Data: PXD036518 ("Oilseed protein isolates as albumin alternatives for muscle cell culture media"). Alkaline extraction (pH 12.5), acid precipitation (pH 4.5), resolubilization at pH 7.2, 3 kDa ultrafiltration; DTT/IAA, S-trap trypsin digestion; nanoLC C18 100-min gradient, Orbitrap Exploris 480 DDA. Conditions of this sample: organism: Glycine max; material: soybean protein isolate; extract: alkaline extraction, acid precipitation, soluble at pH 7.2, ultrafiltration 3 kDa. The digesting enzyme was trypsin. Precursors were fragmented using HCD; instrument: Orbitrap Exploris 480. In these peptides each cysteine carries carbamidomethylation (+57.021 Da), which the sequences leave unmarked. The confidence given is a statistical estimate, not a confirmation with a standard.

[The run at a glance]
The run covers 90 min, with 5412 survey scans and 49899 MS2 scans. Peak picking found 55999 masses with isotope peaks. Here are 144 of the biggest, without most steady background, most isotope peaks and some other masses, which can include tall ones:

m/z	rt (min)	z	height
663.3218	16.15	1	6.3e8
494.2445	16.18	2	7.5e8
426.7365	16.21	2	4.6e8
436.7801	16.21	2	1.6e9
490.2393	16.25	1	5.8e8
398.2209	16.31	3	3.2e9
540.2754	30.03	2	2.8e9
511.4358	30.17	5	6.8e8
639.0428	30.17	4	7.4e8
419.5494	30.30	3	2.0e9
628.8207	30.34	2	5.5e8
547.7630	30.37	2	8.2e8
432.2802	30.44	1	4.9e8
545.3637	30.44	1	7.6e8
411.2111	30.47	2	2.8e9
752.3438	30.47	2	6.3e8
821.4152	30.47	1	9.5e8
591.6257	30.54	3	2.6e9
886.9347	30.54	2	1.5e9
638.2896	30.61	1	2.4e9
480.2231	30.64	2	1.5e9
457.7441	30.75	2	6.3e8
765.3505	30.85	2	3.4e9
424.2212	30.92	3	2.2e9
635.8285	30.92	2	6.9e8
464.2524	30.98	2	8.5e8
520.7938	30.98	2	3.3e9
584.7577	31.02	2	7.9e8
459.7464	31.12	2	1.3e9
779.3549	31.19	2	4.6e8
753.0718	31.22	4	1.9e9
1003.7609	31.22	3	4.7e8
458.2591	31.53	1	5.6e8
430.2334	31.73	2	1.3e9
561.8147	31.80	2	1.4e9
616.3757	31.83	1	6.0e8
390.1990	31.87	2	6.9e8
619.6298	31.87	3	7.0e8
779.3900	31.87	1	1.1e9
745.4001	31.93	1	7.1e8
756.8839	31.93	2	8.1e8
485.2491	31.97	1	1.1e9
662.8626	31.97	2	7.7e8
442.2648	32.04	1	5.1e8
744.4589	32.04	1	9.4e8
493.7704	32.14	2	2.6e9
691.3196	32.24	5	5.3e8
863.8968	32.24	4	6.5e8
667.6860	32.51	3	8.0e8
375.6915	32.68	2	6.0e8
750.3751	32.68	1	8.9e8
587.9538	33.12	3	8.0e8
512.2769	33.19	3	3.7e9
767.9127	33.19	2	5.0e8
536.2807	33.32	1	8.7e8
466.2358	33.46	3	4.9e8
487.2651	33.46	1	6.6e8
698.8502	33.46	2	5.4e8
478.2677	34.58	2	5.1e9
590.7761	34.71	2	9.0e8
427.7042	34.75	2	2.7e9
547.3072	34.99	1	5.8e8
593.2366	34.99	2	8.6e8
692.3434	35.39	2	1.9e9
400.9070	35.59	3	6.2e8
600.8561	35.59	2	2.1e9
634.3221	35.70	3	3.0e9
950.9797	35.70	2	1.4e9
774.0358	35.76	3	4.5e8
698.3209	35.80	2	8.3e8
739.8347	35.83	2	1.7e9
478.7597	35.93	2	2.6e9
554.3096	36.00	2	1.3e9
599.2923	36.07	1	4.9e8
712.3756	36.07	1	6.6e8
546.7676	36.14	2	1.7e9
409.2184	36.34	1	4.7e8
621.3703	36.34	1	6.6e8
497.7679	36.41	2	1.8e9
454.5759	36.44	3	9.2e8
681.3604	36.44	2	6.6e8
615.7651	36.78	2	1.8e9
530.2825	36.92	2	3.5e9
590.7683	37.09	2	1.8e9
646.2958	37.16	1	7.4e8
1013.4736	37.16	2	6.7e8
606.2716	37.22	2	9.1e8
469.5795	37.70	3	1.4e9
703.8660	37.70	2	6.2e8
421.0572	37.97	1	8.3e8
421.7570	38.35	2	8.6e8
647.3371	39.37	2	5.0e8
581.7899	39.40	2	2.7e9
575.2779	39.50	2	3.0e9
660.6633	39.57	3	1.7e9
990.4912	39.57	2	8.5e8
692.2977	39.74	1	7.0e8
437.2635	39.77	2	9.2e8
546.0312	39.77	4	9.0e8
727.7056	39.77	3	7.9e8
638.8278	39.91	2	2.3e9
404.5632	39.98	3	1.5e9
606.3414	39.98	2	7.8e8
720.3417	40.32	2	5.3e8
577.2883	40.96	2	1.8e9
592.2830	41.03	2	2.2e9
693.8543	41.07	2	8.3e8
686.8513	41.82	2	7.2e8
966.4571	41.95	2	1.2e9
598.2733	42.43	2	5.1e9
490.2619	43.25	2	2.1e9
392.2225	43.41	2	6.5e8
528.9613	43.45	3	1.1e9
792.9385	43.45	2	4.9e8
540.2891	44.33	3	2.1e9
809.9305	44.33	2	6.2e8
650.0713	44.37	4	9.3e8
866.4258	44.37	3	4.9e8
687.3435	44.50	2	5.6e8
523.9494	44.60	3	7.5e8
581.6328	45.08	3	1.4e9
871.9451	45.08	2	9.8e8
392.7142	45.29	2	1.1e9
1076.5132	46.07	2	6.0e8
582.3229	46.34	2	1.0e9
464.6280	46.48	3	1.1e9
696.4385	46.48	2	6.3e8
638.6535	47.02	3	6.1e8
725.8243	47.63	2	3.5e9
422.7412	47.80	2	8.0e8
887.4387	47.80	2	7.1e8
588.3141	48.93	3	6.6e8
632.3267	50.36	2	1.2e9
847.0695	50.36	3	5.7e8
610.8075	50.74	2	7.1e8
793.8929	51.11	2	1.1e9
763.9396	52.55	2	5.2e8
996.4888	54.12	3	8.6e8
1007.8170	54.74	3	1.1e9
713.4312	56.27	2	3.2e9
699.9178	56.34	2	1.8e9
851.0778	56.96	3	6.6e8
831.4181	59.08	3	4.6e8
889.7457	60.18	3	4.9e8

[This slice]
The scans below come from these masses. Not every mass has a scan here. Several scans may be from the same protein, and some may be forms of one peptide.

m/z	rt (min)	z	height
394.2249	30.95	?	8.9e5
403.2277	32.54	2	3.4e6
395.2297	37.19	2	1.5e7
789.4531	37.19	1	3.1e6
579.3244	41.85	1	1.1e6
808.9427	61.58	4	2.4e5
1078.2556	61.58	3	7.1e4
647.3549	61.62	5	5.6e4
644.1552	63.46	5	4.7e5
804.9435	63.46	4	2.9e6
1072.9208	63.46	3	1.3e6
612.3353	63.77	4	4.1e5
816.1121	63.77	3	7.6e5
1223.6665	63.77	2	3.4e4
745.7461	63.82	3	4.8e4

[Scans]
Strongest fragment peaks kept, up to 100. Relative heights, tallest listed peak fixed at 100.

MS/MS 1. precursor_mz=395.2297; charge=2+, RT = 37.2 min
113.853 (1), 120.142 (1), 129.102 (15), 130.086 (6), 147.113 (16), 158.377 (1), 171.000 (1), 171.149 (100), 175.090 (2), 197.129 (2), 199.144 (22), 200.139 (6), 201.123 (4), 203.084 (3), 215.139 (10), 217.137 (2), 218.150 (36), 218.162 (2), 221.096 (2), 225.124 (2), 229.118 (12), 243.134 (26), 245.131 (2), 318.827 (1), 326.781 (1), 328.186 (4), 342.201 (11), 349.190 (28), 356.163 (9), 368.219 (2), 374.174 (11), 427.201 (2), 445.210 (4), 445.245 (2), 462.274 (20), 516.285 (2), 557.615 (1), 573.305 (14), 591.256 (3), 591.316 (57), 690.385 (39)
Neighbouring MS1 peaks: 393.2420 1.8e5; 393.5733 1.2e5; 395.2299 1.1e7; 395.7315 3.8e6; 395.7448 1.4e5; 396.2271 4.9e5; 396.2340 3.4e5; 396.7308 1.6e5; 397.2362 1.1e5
Fragment matches: 147.113: y1 +K, 218.150: y2 +A, 349.190: y3 +M, 462.274: y4 +L, 591.316: y5 +E, 690.385: y6 +V, 199.144: b2 +VV, 328.186: b3 +E, 129.102: y1-H2O, 130.086: y1-NH3, 200.139: y2-H2O, 201.123: y2-NH3, 445.245: y4-NH3, 573.305: y5-H2O, 171.149: a2, 175.090: int(MA-CO), 203.084: int(MA), 215.139: int(EL-CO), 217.137: int(LM-CO), 225.124: int(EL-H2O), 229.118: int(VE), 243.134: int(EL), 245.131: int(LM), 342.201: int(VEL), 356.163: int(ELM-H2O), 374.174: int(ELM), 445.210: int(ELMA)
Potential peptides: {"VVELMAK": 0.99}
From: Cupin type-1 domain-containing protein (GLYMA_10G246500, A0A0R0HYM3)

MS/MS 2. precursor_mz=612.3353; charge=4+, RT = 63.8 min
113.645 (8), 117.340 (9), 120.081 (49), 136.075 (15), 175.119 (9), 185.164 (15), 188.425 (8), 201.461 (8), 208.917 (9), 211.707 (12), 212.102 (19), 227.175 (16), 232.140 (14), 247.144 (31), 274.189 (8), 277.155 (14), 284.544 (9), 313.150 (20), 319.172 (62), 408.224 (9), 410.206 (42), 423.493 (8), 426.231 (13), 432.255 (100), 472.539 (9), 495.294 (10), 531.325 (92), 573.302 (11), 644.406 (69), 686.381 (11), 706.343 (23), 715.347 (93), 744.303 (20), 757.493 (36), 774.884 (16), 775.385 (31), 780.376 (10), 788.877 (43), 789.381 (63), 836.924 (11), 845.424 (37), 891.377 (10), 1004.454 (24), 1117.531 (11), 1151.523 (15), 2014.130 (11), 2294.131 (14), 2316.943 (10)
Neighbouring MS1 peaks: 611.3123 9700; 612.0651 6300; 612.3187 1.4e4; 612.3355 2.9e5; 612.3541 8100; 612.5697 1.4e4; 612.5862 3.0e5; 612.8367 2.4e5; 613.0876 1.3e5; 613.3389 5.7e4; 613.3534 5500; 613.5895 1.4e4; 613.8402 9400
Fragment matches: 175.119: y1 +R, 232.140: y2 +G, 319.172: y3 +S, 432.255: y4 +L, 531.325: y5 +V, 644.406: y6 +L, 757.493: y7 +L, 212.102: b2 +PN, 313.150: b3 +T, 426.231: b4 +L, 573.302: b5 +F, 686.381: b6 +L, 715.347: b13(2+), 788.877: b14(2+) +F, 845.424: b15(2+) +L, 408.224: b4-H2O, 706.343: b13-H2O(2+), 780.376: b14-NH3(2+), 227.175: int(LL), 120.081: F immonium, 789.381: b14(2+) 13C
Potential peptides: {"PNTLFLPHHADADFLLLVLSGR": 0.99}
From: Cupin type-1 domain-containing protein (GLYMA_10G246500, A0A0R0HYM3)

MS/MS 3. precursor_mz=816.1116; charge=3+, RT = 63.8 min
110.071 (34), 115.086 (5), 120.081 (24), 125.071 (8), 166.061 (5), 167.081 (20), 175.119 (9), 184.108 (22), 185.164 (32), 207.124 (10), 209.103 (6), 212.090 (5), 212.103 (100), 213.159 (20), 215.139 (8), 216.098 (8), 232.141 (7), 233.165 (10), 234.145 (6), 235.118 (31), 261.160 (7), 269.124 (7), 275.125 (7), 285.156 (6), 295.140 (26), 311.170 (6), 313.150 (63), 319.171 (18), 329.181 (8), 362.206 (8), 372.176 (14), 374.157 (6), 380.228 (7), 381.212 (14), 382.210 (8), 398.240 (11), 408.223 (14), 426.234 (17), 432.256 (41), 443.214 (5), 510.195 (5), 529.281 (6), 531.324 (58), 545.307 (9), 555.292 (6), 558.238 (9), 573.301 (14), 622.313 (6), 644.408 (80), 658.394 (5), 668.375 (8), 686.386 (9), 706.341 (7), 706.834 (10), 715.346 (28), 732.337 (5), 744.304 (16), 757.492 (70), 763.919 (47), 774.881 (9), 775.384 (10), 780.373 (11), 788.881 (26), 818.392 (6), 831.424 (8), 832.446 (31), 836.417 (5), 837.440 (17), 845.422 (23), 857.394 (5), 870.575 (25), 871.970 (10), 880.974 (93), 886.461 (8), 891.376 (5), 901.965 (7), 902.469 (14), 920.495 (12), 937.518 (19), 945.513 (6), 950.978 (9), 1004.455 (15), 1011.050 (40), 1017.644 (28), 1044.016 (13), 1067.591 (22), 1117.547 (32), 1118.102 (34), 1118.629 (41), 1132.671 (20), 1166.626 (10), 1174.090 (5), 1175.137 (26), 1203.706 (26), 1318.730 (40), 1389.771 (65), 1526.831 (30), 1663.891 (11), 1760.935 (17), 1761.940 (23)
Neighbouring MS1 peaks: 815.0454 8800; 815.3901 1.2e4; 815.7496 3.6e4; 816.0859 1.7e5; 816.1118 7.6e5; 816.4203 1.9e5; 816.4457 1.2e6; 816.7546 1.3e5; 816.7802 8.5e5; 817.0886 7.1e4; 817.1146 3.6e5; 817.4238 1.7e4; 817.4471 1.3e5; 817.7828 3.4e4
The same neutral mass as scan 2, at another charge and at about the same time. Shared peaks include scan 2's b15(2+), y1, y2, y3, y4, y5, y6 and y7.
Fragment matches: 175.119: y1 +R, 232.141: y2 +G, 319.171: y3 +S, 432.256: y4 +L, 531.324: y5 +V, 644.408: y6 +L, 757.492: y7 +L, 870.575: y8 +L, 1017.644: y9 +F, 1132.671: y10 +D, 1203.706: y11 +A, 1318.730: y12 +D, 1389.771: y13 +A, 1526.831: y14 +H, 763.919: y14(2+), 1663.891: y15 +H, 832.446: y15(2+), 1760.935: y16 +P, 880.974: y16(2+), 937.518: y17(2+) +L, 1011.050: y18(2+) +F, 1067.591: y19(2+) +L, 1175.137: y21(2+) +NT, 212.103: b2 +PN, 313.150: b3 +T, 426.234: b4 +L, 573.301: b5 +F, 686.386: b6 +L, 920.495: b8 +PH, 529.281: b9(2+) +H, 622.313: b11(2+) +AD, 715.346: b13(2+) +AD, 788.881: b14(2+) +F, 845.422: b15(2+) +L, 901.965: b16(2+) +L, 871.970: y16-H2O(2+), 1166.626: y21-NH3(2+), 295.140: b3-H2O, 408.223: b4-H2O, 555.292: b5-H2O, 668.375: b6-H2O, 706.341: b13-H2O(2+), 706.834: b13-NH3(2+), 780.373: b14-NH3(2+), 836.417: b15-H2O(2+), 184.108: a2, 285.156: a3, 398.240: a4, 545.307: a5, 658.394: a6, 185.164: int(LV-CO), 207.124: int(PH-CO), 209.103: int(HA), 213.159: int(LV), 215.139: int(TL), 216.098: int(NT), 233.165: int(LF-CO), 235.118: int(PH), 261.160: int(LF), 275.125: int(HH), 311.170: int(NTL-H2O), 329.181: int(NTL), 362.206: int(TLF), 372.176: int(PHH), 443.214: int(PHHA), 558.238: int(PHHAD), 110.071: H immonium, 120.081: F immonium, 902.469: b16(2+) 13C, 1761.940: y16 13C
Potential peptides: {"PNTLFLPHHADADFLLLVLSGR": 0.99}
From: Cupin type-1 domain-containing protein (GLYMA_10G246500, A0A0R0HYM3)

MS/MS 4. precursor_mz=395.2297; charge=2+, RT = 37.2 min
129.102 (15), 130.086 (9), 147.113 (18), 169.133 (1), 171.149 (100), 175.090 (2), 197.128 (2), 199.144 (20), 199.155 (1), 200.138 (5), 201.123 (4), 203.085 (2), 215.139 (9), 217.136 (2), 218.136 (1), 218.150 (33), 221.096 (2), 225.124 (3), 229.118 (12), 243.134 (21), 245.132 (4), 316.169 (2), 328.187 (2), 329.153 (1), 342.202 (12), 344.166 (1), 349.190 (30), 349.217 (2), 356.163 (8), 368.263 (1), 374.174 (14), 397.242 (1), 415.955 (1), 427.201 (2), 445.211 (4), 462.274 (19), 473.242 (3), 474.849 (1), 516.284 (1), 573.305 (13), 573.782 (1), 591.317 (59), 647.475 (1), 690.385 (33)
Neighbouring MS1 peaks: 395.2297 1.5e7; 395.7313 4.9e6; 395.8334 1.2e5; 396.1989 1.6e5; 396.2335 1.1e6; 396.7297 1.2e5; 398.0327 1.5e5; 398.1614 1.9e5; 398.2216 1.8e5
Same precursor as scan 1 and at about the same time. Recurring here: scan 1's b2, b3, y1, y2, y3, y4, y5 and y6.
Fragment matches: 147.113: y1 +K, 218.150: y2 +A, 349.190: y3 +M, 462.274: y4 +L, 591.317: y5 +E, 690.385: y6 +V, 199.144: b2 +VV, 328.187: b3 +E, 129.102: y1-H2O, 130.086: y1-NH3, 200.138: y2-H2O, 201.123: y2-NH3, 573.305: y5-H2O, 171.149: a2, 175.090: int(MA-CO), 203.085: int(MA), 215.139: int(EL-CO), 217.136: int(LM-CO), 225.124: int(EL-H2O), 229.118: int(VE), 243.134: int(EL), 245.132: int(LM), 316.169: int(LMA), 342.202: int(VEL), 356.163: int(ELM-H2O), 374.174: int(ELM), 445.211: int(ELMA), 473.242: int(VELM)
Potential peptides: {"VVELMAK": 0.99}
From: Cupin type-1 domain-containing protein (GLYMA_10G246500, A0A0R0HYM3)

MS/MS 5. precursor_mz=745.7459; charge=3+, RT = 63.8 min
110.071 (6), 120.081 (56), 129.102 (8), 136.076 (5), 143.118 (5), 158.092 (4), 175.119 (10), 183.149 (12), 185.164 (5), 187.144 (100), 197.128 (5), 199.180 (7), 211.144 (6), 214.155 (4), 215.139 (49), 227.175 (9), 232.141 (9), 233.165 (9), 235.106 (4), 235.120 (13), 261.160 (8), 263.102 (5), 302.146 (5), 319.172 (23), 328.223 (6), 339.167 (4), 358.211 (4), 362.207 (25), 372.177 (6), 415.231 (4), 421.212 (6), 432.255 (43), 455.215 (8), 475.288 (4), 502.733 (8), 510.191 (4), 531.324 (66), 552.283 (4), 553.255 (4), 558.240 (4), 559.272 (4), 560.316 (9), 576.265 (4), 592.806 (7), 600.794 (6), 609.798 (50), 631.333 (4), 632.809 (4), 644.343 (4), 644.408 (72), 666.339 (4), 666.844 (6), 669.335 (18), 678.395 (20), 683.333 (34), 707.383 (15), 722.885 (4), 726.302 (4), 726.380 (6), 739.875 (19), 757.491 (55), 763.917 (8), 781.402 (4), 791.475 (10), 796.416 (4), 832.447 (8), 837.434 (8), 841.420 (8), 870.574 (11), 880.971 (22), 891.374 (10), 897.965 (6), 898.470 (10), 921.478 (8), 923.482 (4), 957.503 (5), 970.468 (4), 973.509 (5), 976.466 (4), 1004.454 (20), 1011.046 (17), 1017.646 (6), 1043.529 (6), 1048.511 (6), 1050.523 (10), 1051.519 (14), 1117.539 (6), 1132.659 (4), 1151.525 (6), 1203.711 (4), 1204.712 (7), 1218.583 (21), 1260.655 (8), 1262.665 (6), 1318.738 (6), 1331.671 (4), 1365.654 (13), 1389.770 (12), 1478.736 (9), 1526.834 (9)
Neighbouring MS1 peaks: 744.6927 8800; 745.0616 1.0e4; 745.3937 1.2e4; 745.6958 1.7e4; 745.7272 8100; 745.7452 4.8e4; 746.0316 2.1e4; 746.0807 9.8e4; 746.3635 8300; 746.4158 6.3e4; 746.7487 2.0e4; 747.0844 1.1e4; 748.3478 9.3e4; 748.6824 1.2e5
Compared with scan 2, the neutral mass is about 211.10 Da lighter. Shared peaks include scan 2's y1, y2, y3, y4, y5, y6 and y7. Shifted by that mass, divided by the ion's charge: that scan's b4 to 215.139 (b2 here), b5 to 362.207 (b3 here), b6 to 475.288 (b4 here), b13(2+) to 609.798 (b11(2+) here), b14(2+) to 683.333 (b12(2+) here).
Fragment matches: 175.119: y1 +R, 232.141: y2 +G, 319.172: y3 +S, 432.255: y4 +L, 531.324: y5 +V, 644.408: y6 +L, 757.491: y7 +L, 870.574: y8 +L, 1017.646: y9 +F, 1132.659: y10 +D, 1203.711: y11 +A, 1318.738: y12 +D, 1389.770: y13 +A, 1526.834: y14 +H, 763.917: y14(2+), 832.447: y15(2+) +H, 880.971: y16(2+) +P, 1011.046: y18(2+) +FL, 215.139: b2 +TL, 362.207: b3 +F, 475.288: b4 +L, 552.283: b10(2+), 1218.583: b11 +D, 609.798: b11(2+), 1365.654: b12 +F, 683.333: b12(2+), 1478.736: b13 +L, 739.875: b13(2+), 796.416: b14(2+) +L, 158.092: y1-NH3, 302.146: y3-NH3, 415.231: y4-NH3, 197.128: b2-H2O, 600.794: b11-H2O(2+), 187.144: a2, 183.149: int(LP-CO), 199.180: int(LL-CO), 211.144: int(LP), 227.175: int(LL), 233.165: int(LF-CO), 235.106: int(DF-CO), 235.120: int(PH), 261.160: int(LF), 263.102: int(DF), 358.211: int(FLP), 372.177: int(PHH), 558.240: int(PHHAD), 110.071: H immonium, 120.081: F immonium
Potential peptides: {"TLFLPHHADADFLLLVLSGR": 0.99}
From: Cupin type-1 domain-containing protein (GLYMA_10G246500, A0A0R0HYM3)

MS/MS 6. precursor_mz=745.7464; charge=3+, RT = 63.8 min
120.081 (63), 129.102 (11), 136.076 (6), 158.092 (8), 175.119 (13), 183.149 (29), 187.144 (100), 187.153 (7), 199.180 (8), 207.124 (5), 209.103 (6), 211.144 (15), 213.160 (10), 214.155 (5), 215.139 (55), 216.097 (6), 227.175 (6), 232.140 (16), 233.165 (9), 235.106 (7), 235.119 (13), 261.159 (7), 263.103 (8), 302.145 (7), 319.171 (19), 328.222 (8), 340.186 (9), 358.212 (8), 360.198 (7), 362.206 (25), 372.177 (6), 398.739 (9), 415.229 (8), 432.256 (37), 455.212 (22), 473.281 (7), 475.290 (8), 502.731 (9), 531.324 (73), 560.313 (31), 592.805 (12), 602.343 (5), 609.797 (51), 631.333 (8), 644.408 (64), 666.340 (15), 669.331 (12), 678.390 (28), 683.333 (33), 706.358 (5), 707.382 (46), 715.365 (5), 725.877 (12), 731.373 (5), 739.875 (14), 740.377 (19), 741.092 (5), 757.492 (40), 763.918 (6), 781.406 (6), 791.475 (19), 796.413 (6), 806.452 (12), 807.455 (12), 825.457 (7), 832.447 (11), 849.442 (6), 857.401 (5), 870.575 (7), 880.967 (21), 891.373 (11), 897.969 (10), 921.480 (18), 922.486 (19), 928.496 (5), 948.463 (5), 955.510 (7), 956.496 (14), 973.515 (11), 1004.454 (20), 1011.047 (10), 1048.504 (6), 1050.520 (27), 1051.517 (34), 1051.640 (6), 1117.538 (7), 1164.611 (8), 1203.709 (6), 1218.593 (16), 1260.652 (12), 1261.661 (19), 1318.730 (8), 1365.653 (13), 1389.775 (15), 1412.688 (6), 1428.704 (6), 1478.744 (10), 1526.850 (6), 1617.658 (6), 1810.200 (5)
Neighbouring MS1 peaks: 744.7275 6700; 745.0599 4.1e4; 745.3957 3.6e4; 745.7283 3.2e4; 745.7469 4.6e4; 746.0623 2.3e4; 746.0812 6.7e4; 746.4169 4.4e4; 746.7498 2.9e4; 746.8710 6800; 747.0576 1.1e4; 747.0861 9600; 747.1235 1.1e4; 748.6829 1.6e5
The same precursor as scan 5 and at about the same time. Recurring here: scan 5's y8, y11, y12, y13, y14(2+), y15(2+), y16(2+) and y18(2+).
Fragment matches: 175.119: y1 +R, 232.140: y2 +G, 319.171: y3 +S, 432.256: y4 +L, 531.324: y5 +V, 644.408: y6 +L, 757.492: y7 +L, 870.575: y8 +L, 1203.709: y11 +ADF, 1318.730: y12 +D, 1389.775: y13 +A, 763.918: y14(2+) +H, 832.447: y15(2+) +H, 880.967: y16(2+) +P, 1011.047: y18(2+) +FL, 215.139: b2 +TL, 362.206: b3 +F, 475.290: b4 +L, 1218.593: b11, 609.797: b11(2+), 1365.653: b12 +F, 683.333: b12(2+), 1478.744: b13 +L, 739.875: b13(2+), 796.413: b14(2+) +L, 158.092: y1-NH3, 302.145: y3-NH3, 415.229: y4-NH3, 187.144: a2, 183.149: int(LP-CO), 199.180: int(LL-CO), 207.124: int(PH-CO), 209.103: int(HA), 211.144: int(LP), 213.160: int(LV), 227.175: int(LL), 233.165: int(LF-CO), 235.106: int(DF-CO), 235.119: int(PH), 261.159: int(LF), 263.103: int(DF), 358.212: int(FLP), 372.177: int(PHH), 120.081: F immonium, 740.377: b13(2+) 13C
Potential peptides: {"TLFLPHHADADFLLLVLSGR": 0.99}
From: Cupin type-1 domain-containing protein (GLYMA_10G246500, A0A0R0HYM3)

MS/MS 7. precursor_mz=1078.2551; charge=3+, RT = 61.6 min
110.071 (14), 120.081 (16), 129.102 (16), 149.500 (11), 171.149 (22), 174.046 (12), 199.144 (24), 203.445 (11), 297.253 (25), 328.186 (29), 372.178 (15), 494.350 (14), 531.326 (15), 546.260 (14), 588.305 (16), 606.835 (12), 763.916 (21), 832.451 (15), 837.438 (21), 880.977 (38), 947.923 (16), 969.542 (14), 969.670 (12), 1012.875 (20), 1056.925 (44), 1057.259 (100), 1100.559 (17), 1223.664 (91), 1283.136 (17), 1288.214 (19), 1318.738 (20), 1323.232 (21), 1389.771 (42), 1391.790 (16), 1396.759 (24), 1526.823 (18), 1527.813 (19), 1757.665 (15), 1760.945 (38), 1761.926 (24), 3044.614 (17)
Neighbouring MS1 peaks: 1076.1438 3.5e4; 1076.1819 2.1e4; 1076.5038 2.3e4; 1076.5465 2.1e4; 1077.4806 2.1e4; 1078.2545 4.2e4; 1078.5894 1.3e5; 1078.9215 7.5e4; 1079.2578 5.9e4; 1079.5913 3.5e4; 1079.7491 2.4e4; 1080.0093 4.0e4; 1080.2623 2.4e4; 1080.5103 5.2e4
Compared with scan 3, this peptide measures about 786.43 Da heavier. Recurring here: scan 3's y5, y12, y13, y14, y14(2+), y15(2+), y16 and y16(2+).
Fragment matches: 531.326: y5, 1318.738: y12, 1389.771: y13 +A, 1526.823: y14 +H, 763.916: y14(2+), 832.451: y15(2+) +H, 1760.945: y16 +P, 880.977: y16(2+), 1223.664: y22(2+), 1323.232: y24(2+) +AK, 1396.759: y25(2+) +M[Oxidation], 199.144: b2 +VV, 328.186: b3 +E, 588.305: b5 +LM[Oxidation], 606.835: b11(2+), 171.149: a2, 1056.925: precursor-CH4SO(3+), 372.178: int(PHH), 110.071: H immonium, 120.081: F immonium, 1057.259: precursor-CH4SO(3+) 13C
Potential peptides: {"VVELM[Oxidation]AKPNTLFLPHHADADFLLLVLSGR": 0.90}
From: Cupin type-1 domain-containing protein (GLYMA_10G246500, A0A0R0HYM3)

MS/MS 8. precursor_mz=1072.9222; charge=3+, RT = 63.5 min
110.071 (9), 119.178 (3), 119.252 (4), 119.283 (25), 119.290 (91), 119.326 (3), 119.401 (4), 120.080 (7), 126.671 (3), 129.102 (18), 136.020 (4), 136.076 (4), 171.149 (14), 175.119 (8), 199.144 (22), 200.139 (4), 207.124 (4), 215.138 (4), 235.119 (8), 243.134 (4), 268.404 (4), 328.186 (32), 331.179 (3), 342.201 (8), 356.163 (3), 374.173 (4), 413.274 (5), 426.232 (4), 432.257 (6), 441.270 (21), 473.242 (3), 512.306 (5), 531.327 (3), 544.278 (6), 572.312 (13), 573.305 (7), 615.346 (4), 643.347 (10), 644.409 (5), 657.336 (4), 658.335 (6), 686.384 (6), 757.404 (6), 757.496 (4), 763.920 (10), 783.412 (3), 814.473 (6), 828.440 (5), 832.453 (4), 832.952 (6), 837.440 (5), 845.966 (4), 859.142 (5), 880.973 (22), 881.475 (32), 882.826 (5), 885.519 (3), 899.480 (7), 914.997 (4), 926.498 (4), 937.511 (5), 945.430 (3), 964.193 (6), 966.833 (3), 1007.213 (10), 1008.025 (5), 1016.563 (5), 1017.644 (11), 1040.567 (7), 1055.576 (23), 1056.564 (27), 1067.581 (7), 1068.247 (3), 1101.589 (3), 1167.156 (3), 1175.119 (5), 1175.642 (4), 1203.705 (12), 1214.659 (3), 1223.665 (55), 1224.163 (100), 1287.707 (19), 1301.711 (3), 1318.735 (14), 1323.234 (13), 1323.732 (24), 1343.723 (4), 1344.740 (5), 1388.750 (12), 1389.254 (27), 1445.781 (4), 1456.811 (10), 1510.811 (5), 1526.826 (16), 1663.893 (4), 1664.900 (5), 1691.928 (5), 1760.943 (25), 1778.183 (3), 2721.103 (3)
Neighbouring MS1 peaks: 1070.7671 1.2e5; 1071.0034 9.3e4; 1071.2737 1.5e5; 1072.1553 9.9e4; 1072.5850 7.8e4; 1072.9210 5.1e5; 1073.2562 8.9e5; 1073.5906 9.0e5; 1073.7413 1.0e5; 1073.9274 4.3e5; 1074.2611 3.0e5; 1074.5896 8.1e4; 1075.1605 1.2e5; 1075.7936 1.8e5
Against scan 7, this peptide measures about 16.00 Da lighter. Shared peaks include scan 7's y12, y14, y14(2+), y15(2+), y16, y16(2+), y22(2+) and y24(2+). Shifted by that mass, divided by the ion's charge: that scan's b5 to 572.312, y25(2+) to 1388.750.
Fragment matches: 175.119: y1 +R, 432.257: y4 +LSG, 531.327: y5 +V, 644.409: y6 +L, 757.496: y7 +L, 1017.644: y9 +FL, 1203.705: y11 +AD, 1318.735: y12 +D, 1526.826: y14 +HA, 763.920: y14(2+), 1663.893: y15 +H, 832.453: y15(2+), 1760.943: y16 +P, 880.973: y16(2+), 937.511: y17(2+) +L, 1067.581: y19(2+) +LF, 1223.665: y22(2+) +PNT, 1287.707: y23(2+) +K, 1323.234: y24(2+) +A, 1388.750: y25(2+) +M, 199.144: b2 +VV, 328.186: b3 +E, 441.270: b4 +L, 572.312: b5 +M, 643.347: b6 +A, 1343.723: b12, 1456.811: b13 +L, 845.966: b15(2+) +PH, 1301.711: y12-NH3, 686.384: y13-H2O(2+), 1214.659: y22-H2O(2+), 426.232: b8-NH3(2+), 171.149: a2, 413.274: a4, 200.139: int(AK), 207.124: int(PH-CO), 215.138: int(TL), 235.119: int(PH), 243.134: int(EL), 331.179: int(MAK), 342.201: int(VEL), 356.163: int(ELM-H2O), 374.173: int(ELM), 473.242: int(VELM), 573.305: int(PNTLF), 110.071: H immonium, 120.080: F immonium, 832.952: y15(2+) 13C, 881.475: y16(2+) 13C, 1224.163: y22(2+) 13C, 1323.732: y24(2+) 13C, 1389.254: y25(2+) 13C, 1664.900: y15 13C
Potential peptides: {"VVELMAKPNTLFLPHHADADFLLLVLSGR": 0.99}
From: Cupin type-1 domain-containing protein (GLYMA_10G246500, A0A0R0HYM3)

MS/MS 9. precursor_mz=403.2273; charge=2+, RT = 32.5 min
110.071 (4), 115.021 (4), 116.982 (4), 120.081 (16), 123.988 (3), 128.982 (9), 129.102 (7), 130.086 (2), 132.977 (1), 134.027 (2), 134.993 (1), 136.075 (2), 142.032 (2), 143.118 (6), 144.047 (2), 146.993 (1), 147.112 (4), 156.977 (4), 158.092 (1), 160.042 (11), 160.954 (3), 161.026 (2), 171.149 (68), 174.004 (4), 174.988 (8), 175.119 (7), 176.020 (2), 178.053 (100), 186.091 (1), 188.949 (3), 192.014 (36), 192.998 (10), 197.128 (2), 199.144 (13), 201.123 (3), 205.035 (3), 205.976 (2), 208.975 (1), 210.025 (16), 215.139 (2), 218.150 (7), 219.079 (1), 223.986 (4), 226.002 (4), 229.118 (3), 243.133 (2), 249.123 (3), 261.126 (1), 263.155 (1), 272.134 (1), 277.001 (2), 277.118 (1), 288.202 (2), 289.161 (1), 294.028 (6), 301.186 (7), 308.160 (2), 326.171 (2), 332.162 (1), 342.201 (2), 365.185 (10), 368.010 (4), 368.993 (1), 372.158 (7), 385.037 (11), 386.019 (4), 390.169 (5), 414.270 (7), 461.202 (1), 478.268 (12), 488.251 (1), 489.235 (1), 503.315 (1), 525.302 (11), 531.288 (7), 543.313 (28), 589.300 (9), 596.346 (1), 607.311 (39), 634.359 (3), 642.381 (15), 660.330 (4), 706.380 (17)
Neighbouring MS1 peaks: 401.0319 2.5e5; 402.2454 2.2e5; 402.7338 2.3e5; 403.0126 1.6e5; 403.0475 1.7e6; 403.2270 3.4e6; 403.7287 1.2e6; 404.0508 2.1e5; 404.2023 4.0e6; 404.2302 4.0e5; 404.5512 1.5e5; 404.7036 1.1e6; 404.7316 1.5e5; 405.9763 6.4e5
Against scan 1, this peptide measures about 16.00 Da heavier. The peaks in common include that scan's b2, y1 and y2. Shifted by that mass: scan 1's y3 to 365.185, y4 to 478.268, y5 to 607.311, y6 to 706.380.
Fragment matches: 147.112: y1 +K, 218.150: y2 +A, 365.185: y3 +M[Oxidation], 478.268: y4 +L, 607.311: y5 +E, 706.380: y6 +V, 199.144: b2 +VV, 129.102: y1-H2O, 130.086: y1-NH3, 201.123: y2-NH3, 301.186: y3-CH4SO, 414.270: y4-CH4SO, 543.313: y5-CH4SO, 589.300: y5-H2O, 642.381: y6-CH4SO, 171.149: a2, 332.162: int(LM[Oxidation]A), 342.201: int(VEL), 372.158: int(ELM[Oxidation]-H2O), 390.169: int(ELM[Oxidation]), 461.202: int(ELM[Oxidation]A), 489.235: int(VELM[Oxidation])
Potential peptides: {"VVELM[Oxidation]AK": 0.99}
From: Cupin type-1 domain-containing protein (GLYMA_10G246500, A0A0R0HYM3)

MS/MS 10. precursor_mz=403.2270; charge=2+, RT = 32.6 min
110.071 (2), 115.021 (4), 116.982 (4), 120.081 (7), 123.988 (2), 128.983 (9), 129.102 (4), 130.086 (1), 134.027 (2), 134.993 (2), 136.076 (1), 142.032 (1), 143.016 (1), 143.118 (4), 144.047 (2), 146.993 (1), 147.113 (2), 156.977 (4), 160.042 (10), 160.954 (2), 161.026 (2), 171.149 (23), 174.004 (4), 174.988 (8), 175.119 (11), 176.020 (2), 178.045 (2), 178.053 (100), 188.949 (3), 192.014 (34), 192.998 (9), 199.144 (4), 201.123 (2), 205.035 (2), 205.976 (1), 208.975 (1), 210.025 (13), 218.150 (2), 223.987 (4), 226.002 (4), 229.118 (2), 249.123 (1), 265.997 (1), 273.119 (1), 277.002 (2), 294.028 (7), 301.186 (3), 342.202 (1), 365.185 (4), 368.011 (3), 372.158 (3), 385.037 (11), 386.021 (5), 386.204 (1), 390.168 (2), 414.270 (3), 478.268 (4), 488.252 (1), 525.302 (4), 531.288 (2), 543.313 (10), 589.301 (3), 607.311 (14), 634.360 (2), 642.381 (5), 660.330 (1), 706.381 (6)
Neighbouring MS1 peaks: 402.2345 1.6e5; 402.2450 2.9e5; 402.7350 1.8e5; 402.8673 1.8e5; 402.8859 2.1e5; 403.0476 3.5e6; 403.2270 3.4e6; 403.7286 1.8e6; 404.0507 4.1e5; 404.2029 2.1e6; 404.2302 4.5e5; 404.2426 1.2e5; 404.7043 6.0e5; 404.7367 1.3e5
The same precursor as scan 9 and at about the same time. Shared peaks include scan 9's b2, y1, y2, y3, y4, y5 and y6.
Fragment matches: 147.113: y1 +K, 218.150: y2 +A, 365.185: y3 +M[Oxidation], 478.268: y4 +L, 607.311: y5 +E, 706.381: y6 +V, 199.144: b2 +VV, 129.102: y1-H2O, 130.086: y1-NH3, 201.123: y2-NH3, 301.186: y3-CH4SO, 414.270: y4-CH4SO, 543.313: y5-CH4SO, 589.301: y5-H2O, 642.381: y6-CH4SO, 171.149: a2
Potential peptides: {"VVELM[Oxidation]AK": 0.98}
From: Cupin type-1 domain-containing protein (GLYMA_10G246500, A0A0R0HYM3)

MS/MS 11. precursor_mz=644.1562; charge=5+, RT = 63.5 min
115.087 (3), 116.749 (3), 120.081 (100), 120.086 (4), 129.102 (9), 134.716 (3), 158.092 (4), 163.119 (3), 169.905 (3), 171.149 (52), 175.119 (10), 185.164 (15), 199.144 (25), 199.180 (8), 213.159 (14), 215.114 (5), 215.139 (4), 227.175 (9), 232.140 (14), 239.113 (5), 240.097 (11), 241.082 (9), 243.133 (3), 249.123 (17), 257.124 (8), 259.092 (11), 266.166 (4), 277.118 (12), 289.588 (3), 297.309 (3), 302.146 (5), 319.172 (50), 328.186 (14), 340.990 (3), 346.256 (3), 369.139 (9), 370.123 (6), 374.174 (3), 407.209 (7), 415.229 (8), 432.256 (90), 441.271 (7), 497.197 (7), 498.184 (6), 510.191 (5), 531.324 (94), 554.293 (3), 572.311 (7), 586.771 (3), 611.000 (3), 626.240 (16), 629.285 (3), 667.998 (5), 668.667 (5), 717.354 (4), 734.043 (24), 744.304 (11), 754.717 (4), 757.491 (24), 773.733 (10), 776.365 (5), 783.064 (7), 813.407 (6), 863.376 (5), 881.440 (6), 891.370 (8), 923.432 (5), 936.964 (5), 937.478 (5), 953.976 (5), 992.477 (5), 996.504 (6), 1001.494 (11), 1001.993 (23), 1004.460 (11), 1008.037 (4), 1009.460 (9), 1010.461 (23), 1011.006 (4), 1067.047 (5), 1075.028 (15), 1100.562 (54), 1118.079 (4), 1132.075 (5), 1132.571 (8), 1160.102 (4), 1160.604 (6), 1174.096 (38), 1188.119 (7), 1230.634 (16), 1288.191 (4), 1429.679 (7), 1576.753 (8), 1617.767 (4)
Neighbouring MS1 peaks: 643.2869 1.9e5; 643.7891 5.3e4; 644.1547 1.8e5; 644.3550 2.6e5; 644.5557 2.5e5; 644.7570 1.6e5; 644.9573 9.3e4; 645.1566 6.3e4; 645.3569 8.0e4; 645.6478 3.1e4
The same neutral mass as scan 8, at another charge and at about the same time. Recurring here: scan 8's b2, b3, b4, b5, y1, y4, y5 and y7.
Fragment matches: 175.119: y1 +R, 232.140: y2 +G, 319.172: y3 +S, 432.256: y4 +L, 531.324: y5 +V, 266.166: y5(2+), 757.491: y7 +LL, 199.144: b2 +VV, 328.186: b3 +E, 441.271: b4 +L, 572.311: b5 +M, 1100.562: b20(2+), 734.043: b20(3+), 1174.096: b21(2+) +F, 783.064: b21(3+), 1230.634: b22(2+) +L, 158.092: y1-NH3, 215.114: y2-NH3, 302.146: y3-NH3, 415.229: y4-NH3, 171.149: a2, 185.164: int(LV-CO), 199.180: int(LL-CO), 213.159: int(LV), 215.139: int(TL), 227.175: int(LL), 243.133: int(EL), 374.174: int(ELM), 120.081: F immonium
Potential peptides: {"VVELMAKPNTLFLPHHADADFLLLVLSGR": 0.90}
From: Cupin type-1 domain-containing protein (GLYMA_10G246500, A0A0R0HYM3)

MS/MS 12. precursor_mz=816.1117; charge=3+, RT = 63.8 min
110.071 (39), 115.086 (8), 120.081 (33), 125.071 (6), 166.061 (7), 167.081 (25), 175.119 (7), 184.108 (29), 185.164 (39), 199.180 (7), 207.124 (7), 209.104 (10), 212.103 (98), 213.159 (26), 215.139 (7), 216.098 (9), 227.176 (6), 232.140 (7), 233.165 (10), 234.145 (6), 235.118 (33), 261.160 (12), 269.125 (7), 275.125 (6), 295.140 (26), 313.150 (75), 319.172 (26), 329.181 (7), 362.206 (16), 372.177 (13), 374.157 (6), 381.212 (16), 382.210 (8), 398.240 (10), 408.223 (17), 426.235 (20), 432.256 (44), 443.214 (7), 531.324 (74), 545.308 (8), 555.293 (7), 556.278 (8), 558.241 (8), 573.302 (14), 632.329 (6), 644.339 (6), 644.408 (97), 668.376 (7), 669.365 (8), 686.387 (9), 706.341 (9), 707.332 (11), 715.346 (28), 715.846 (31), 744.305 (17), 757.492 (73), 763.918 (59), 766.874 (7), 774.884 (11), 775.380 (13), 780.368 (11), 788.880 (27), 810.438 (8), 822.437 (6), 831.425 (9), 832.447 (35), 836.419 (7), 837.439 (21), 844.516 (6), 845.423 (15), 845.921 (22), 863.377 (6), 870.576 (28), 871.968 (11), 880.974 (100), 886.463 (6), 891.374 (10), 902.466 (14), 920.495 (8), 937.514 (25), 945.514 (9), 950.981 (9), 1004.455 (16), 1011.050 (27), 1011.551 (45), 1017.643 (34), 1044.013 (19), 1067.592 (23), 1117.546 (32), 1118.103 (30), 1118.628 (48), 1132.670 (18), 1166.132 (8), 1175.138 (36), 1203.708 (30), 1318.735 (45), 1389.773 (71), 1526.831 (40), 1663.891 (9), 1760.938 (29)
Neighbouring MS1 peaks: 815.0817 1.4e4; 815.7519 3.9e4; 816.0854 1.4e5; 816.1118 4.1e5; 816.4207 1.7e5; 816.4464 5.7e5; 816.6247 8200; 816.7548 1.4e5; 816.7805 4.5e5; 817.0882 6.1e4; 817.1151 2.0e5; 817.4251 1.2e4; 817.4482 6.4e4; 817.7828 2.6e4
Same precursor as scan 3 and at about the same time. The peaks in common include that scan's y15, y15(2+), y16, y16(2+), y17(2+), y18(2+), y19(2+) and y21(2+).
Fragment matches: 175.119: y1 +R, 232.140: y2 +G, 319.172: y3 +S, 432.256: y4 +L, 531.324: y5 +V, 644.408: y6 +L, 757.492: y7 +L, 870.576: y8 +L, 1017.643: y9 +F, 1132.670: y10 +D, 1203.708: y11 +A, 1318.735: y12 +D, 1389.773: y13 +A, 1526.831: y14 +H, 763.918: y14(2+), 1663.891: y15 +H, 832.447: y15(2+), 1760.938: y16 +P, 880.974: y16(2+), 937.514: y17(2+) +L, 1011.050: y18(2+) +F, 1067.592: y19(2+) +L, 1175.138: y21(2+) +NT, 212.103: b2 +PN, 313.150: b3 +T, 426.235: b4 +L, 573.302: b5 +F, 686.387: b6 +L, 920.495: b8 +PH, 715.346: b13(2+), 788.880: b14(2+) +F, 845.423: b15(2+) +L, 871.968: y16-H2O(2+), 1166.132: y21-H2O(2+), 295.140: b3-H2O, 408.223: b4-H2O, 555.293: b5-H2O, 556.278: b5-NH3, 668.376: b6-H2O, 669.365: b6-NH3, 706.341: b13-H2O(2+), 780.368: b14-NH3(2+), 836.419: b15-H2O(2+), 184.108: a2, 398.240: a4, 545.308: a5, 810.438: precursor-NH3(3+), 185.164: int(LV-CO), 199.180: int(LL-CO), 207.124: int(PH-CO), 209.104: int(HA), 213.159: int(LV), 215.139: int(TL), 216.098: int(NT), 227.176: int(LL), 233.165: int(LF-CO), 235.118: int(PH), 261.160: int(LF), 275.125: int(HH), 329.181: int(NTL), 362.206: int(TLF), 372.177: int(PHH), 443.214: int(PHHA), 558.241: int(PHHAD), 110.071: H immonium, 120.081: F immonium, 715.846: b13(2+) 13C, 845.921: b15(2+) 13C, 1011.551: y18(2+) 13C
Potential peptides: {"PNTLFLPHHADADFLLLVLSGR": 0.99}
From: Cupin type-1 domain-containing protein (GLYMA_10G246500, A0A0R0HYM3)

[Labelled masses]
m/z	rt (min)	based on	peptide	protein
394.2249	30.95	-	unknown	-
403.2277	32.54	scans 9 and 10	VVELM[Oxidation]AK	Cupin type-1 domain-containing protein (A0A0R0HYM3)
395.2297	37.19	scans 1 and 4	VVELMAK	Cupin type-1 domain-containing protein (A0A0R0HYM3)
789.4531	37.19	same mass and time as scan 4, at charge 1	VVELMAK	Cupin type-1 domain-containing protein (A0A0R0HYM3)
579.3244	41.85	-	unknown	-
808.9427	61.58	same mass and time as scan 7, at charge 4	VVELM[Oxidation]AKPNTLFLPHHADADFLLLVLSGR	Cupin type-1 domain-containing protein (A0A0R0HYM3)
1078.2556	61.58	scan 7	VVELM[Oxidation]AKPNTLFLPHHADADFLLLVLSGR	Cupin type-1 domain-containing protein (A0A0R0HYM3)
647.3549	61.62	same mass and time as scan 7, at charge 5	VVELM[Oxidation]AKPNTLFLPHHADADFLLLVLSGR	Cupin type-1 domain-containing protein (A0A0R0HYM3)
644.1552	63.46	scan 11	VVELMAKPNTLFLPHHADADFLLLVLSGR	Cupin type-1 domain-containing protein (A0A0R0HYM3)
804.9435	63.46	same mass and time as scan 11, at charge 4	VVELMAKPNTLFLPHHADADFLLLVLSGR	Cupin type-1 domain-containing protein (A0A0R0HYM3)
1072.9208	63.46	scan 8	VVELMAKPNTLFLPHHADADFLLLVLSGR	Cupin type-1 domain-containing protein (A0A0R0HYM3)
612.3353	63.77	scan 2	PNTLFLPHHADADFLLLVLSGR	Cupin type-1 domain-containing protein (A0A0R0HYM3)
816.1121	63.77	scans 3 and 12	PNTLFLPHHADADFLLLVLSGR	Cupin type-1 domain-containing protein (A0A0R0HYM3)
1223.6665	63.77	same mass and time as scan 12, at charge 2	PNTLFLPHHADADFLLLVLSGR	Cupin type-1 domain-containing protein (A0A0R0HYM3)
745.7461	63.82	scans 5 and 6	TLFLPHHADADFLLLVLSGR	Cupin type-1 domain-containing protein (A0A0R0HYM3)

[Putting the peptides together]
- Scans 1, 2, 3, 4, 5, 6, 7, 8, 9, 10, 11 and 12: 4 peptides of Cupin type-1 domain-containing protein (GLYMA_10G246500, A0A0R0HYM3). These scans cover residues 232-260 of its 596 residues.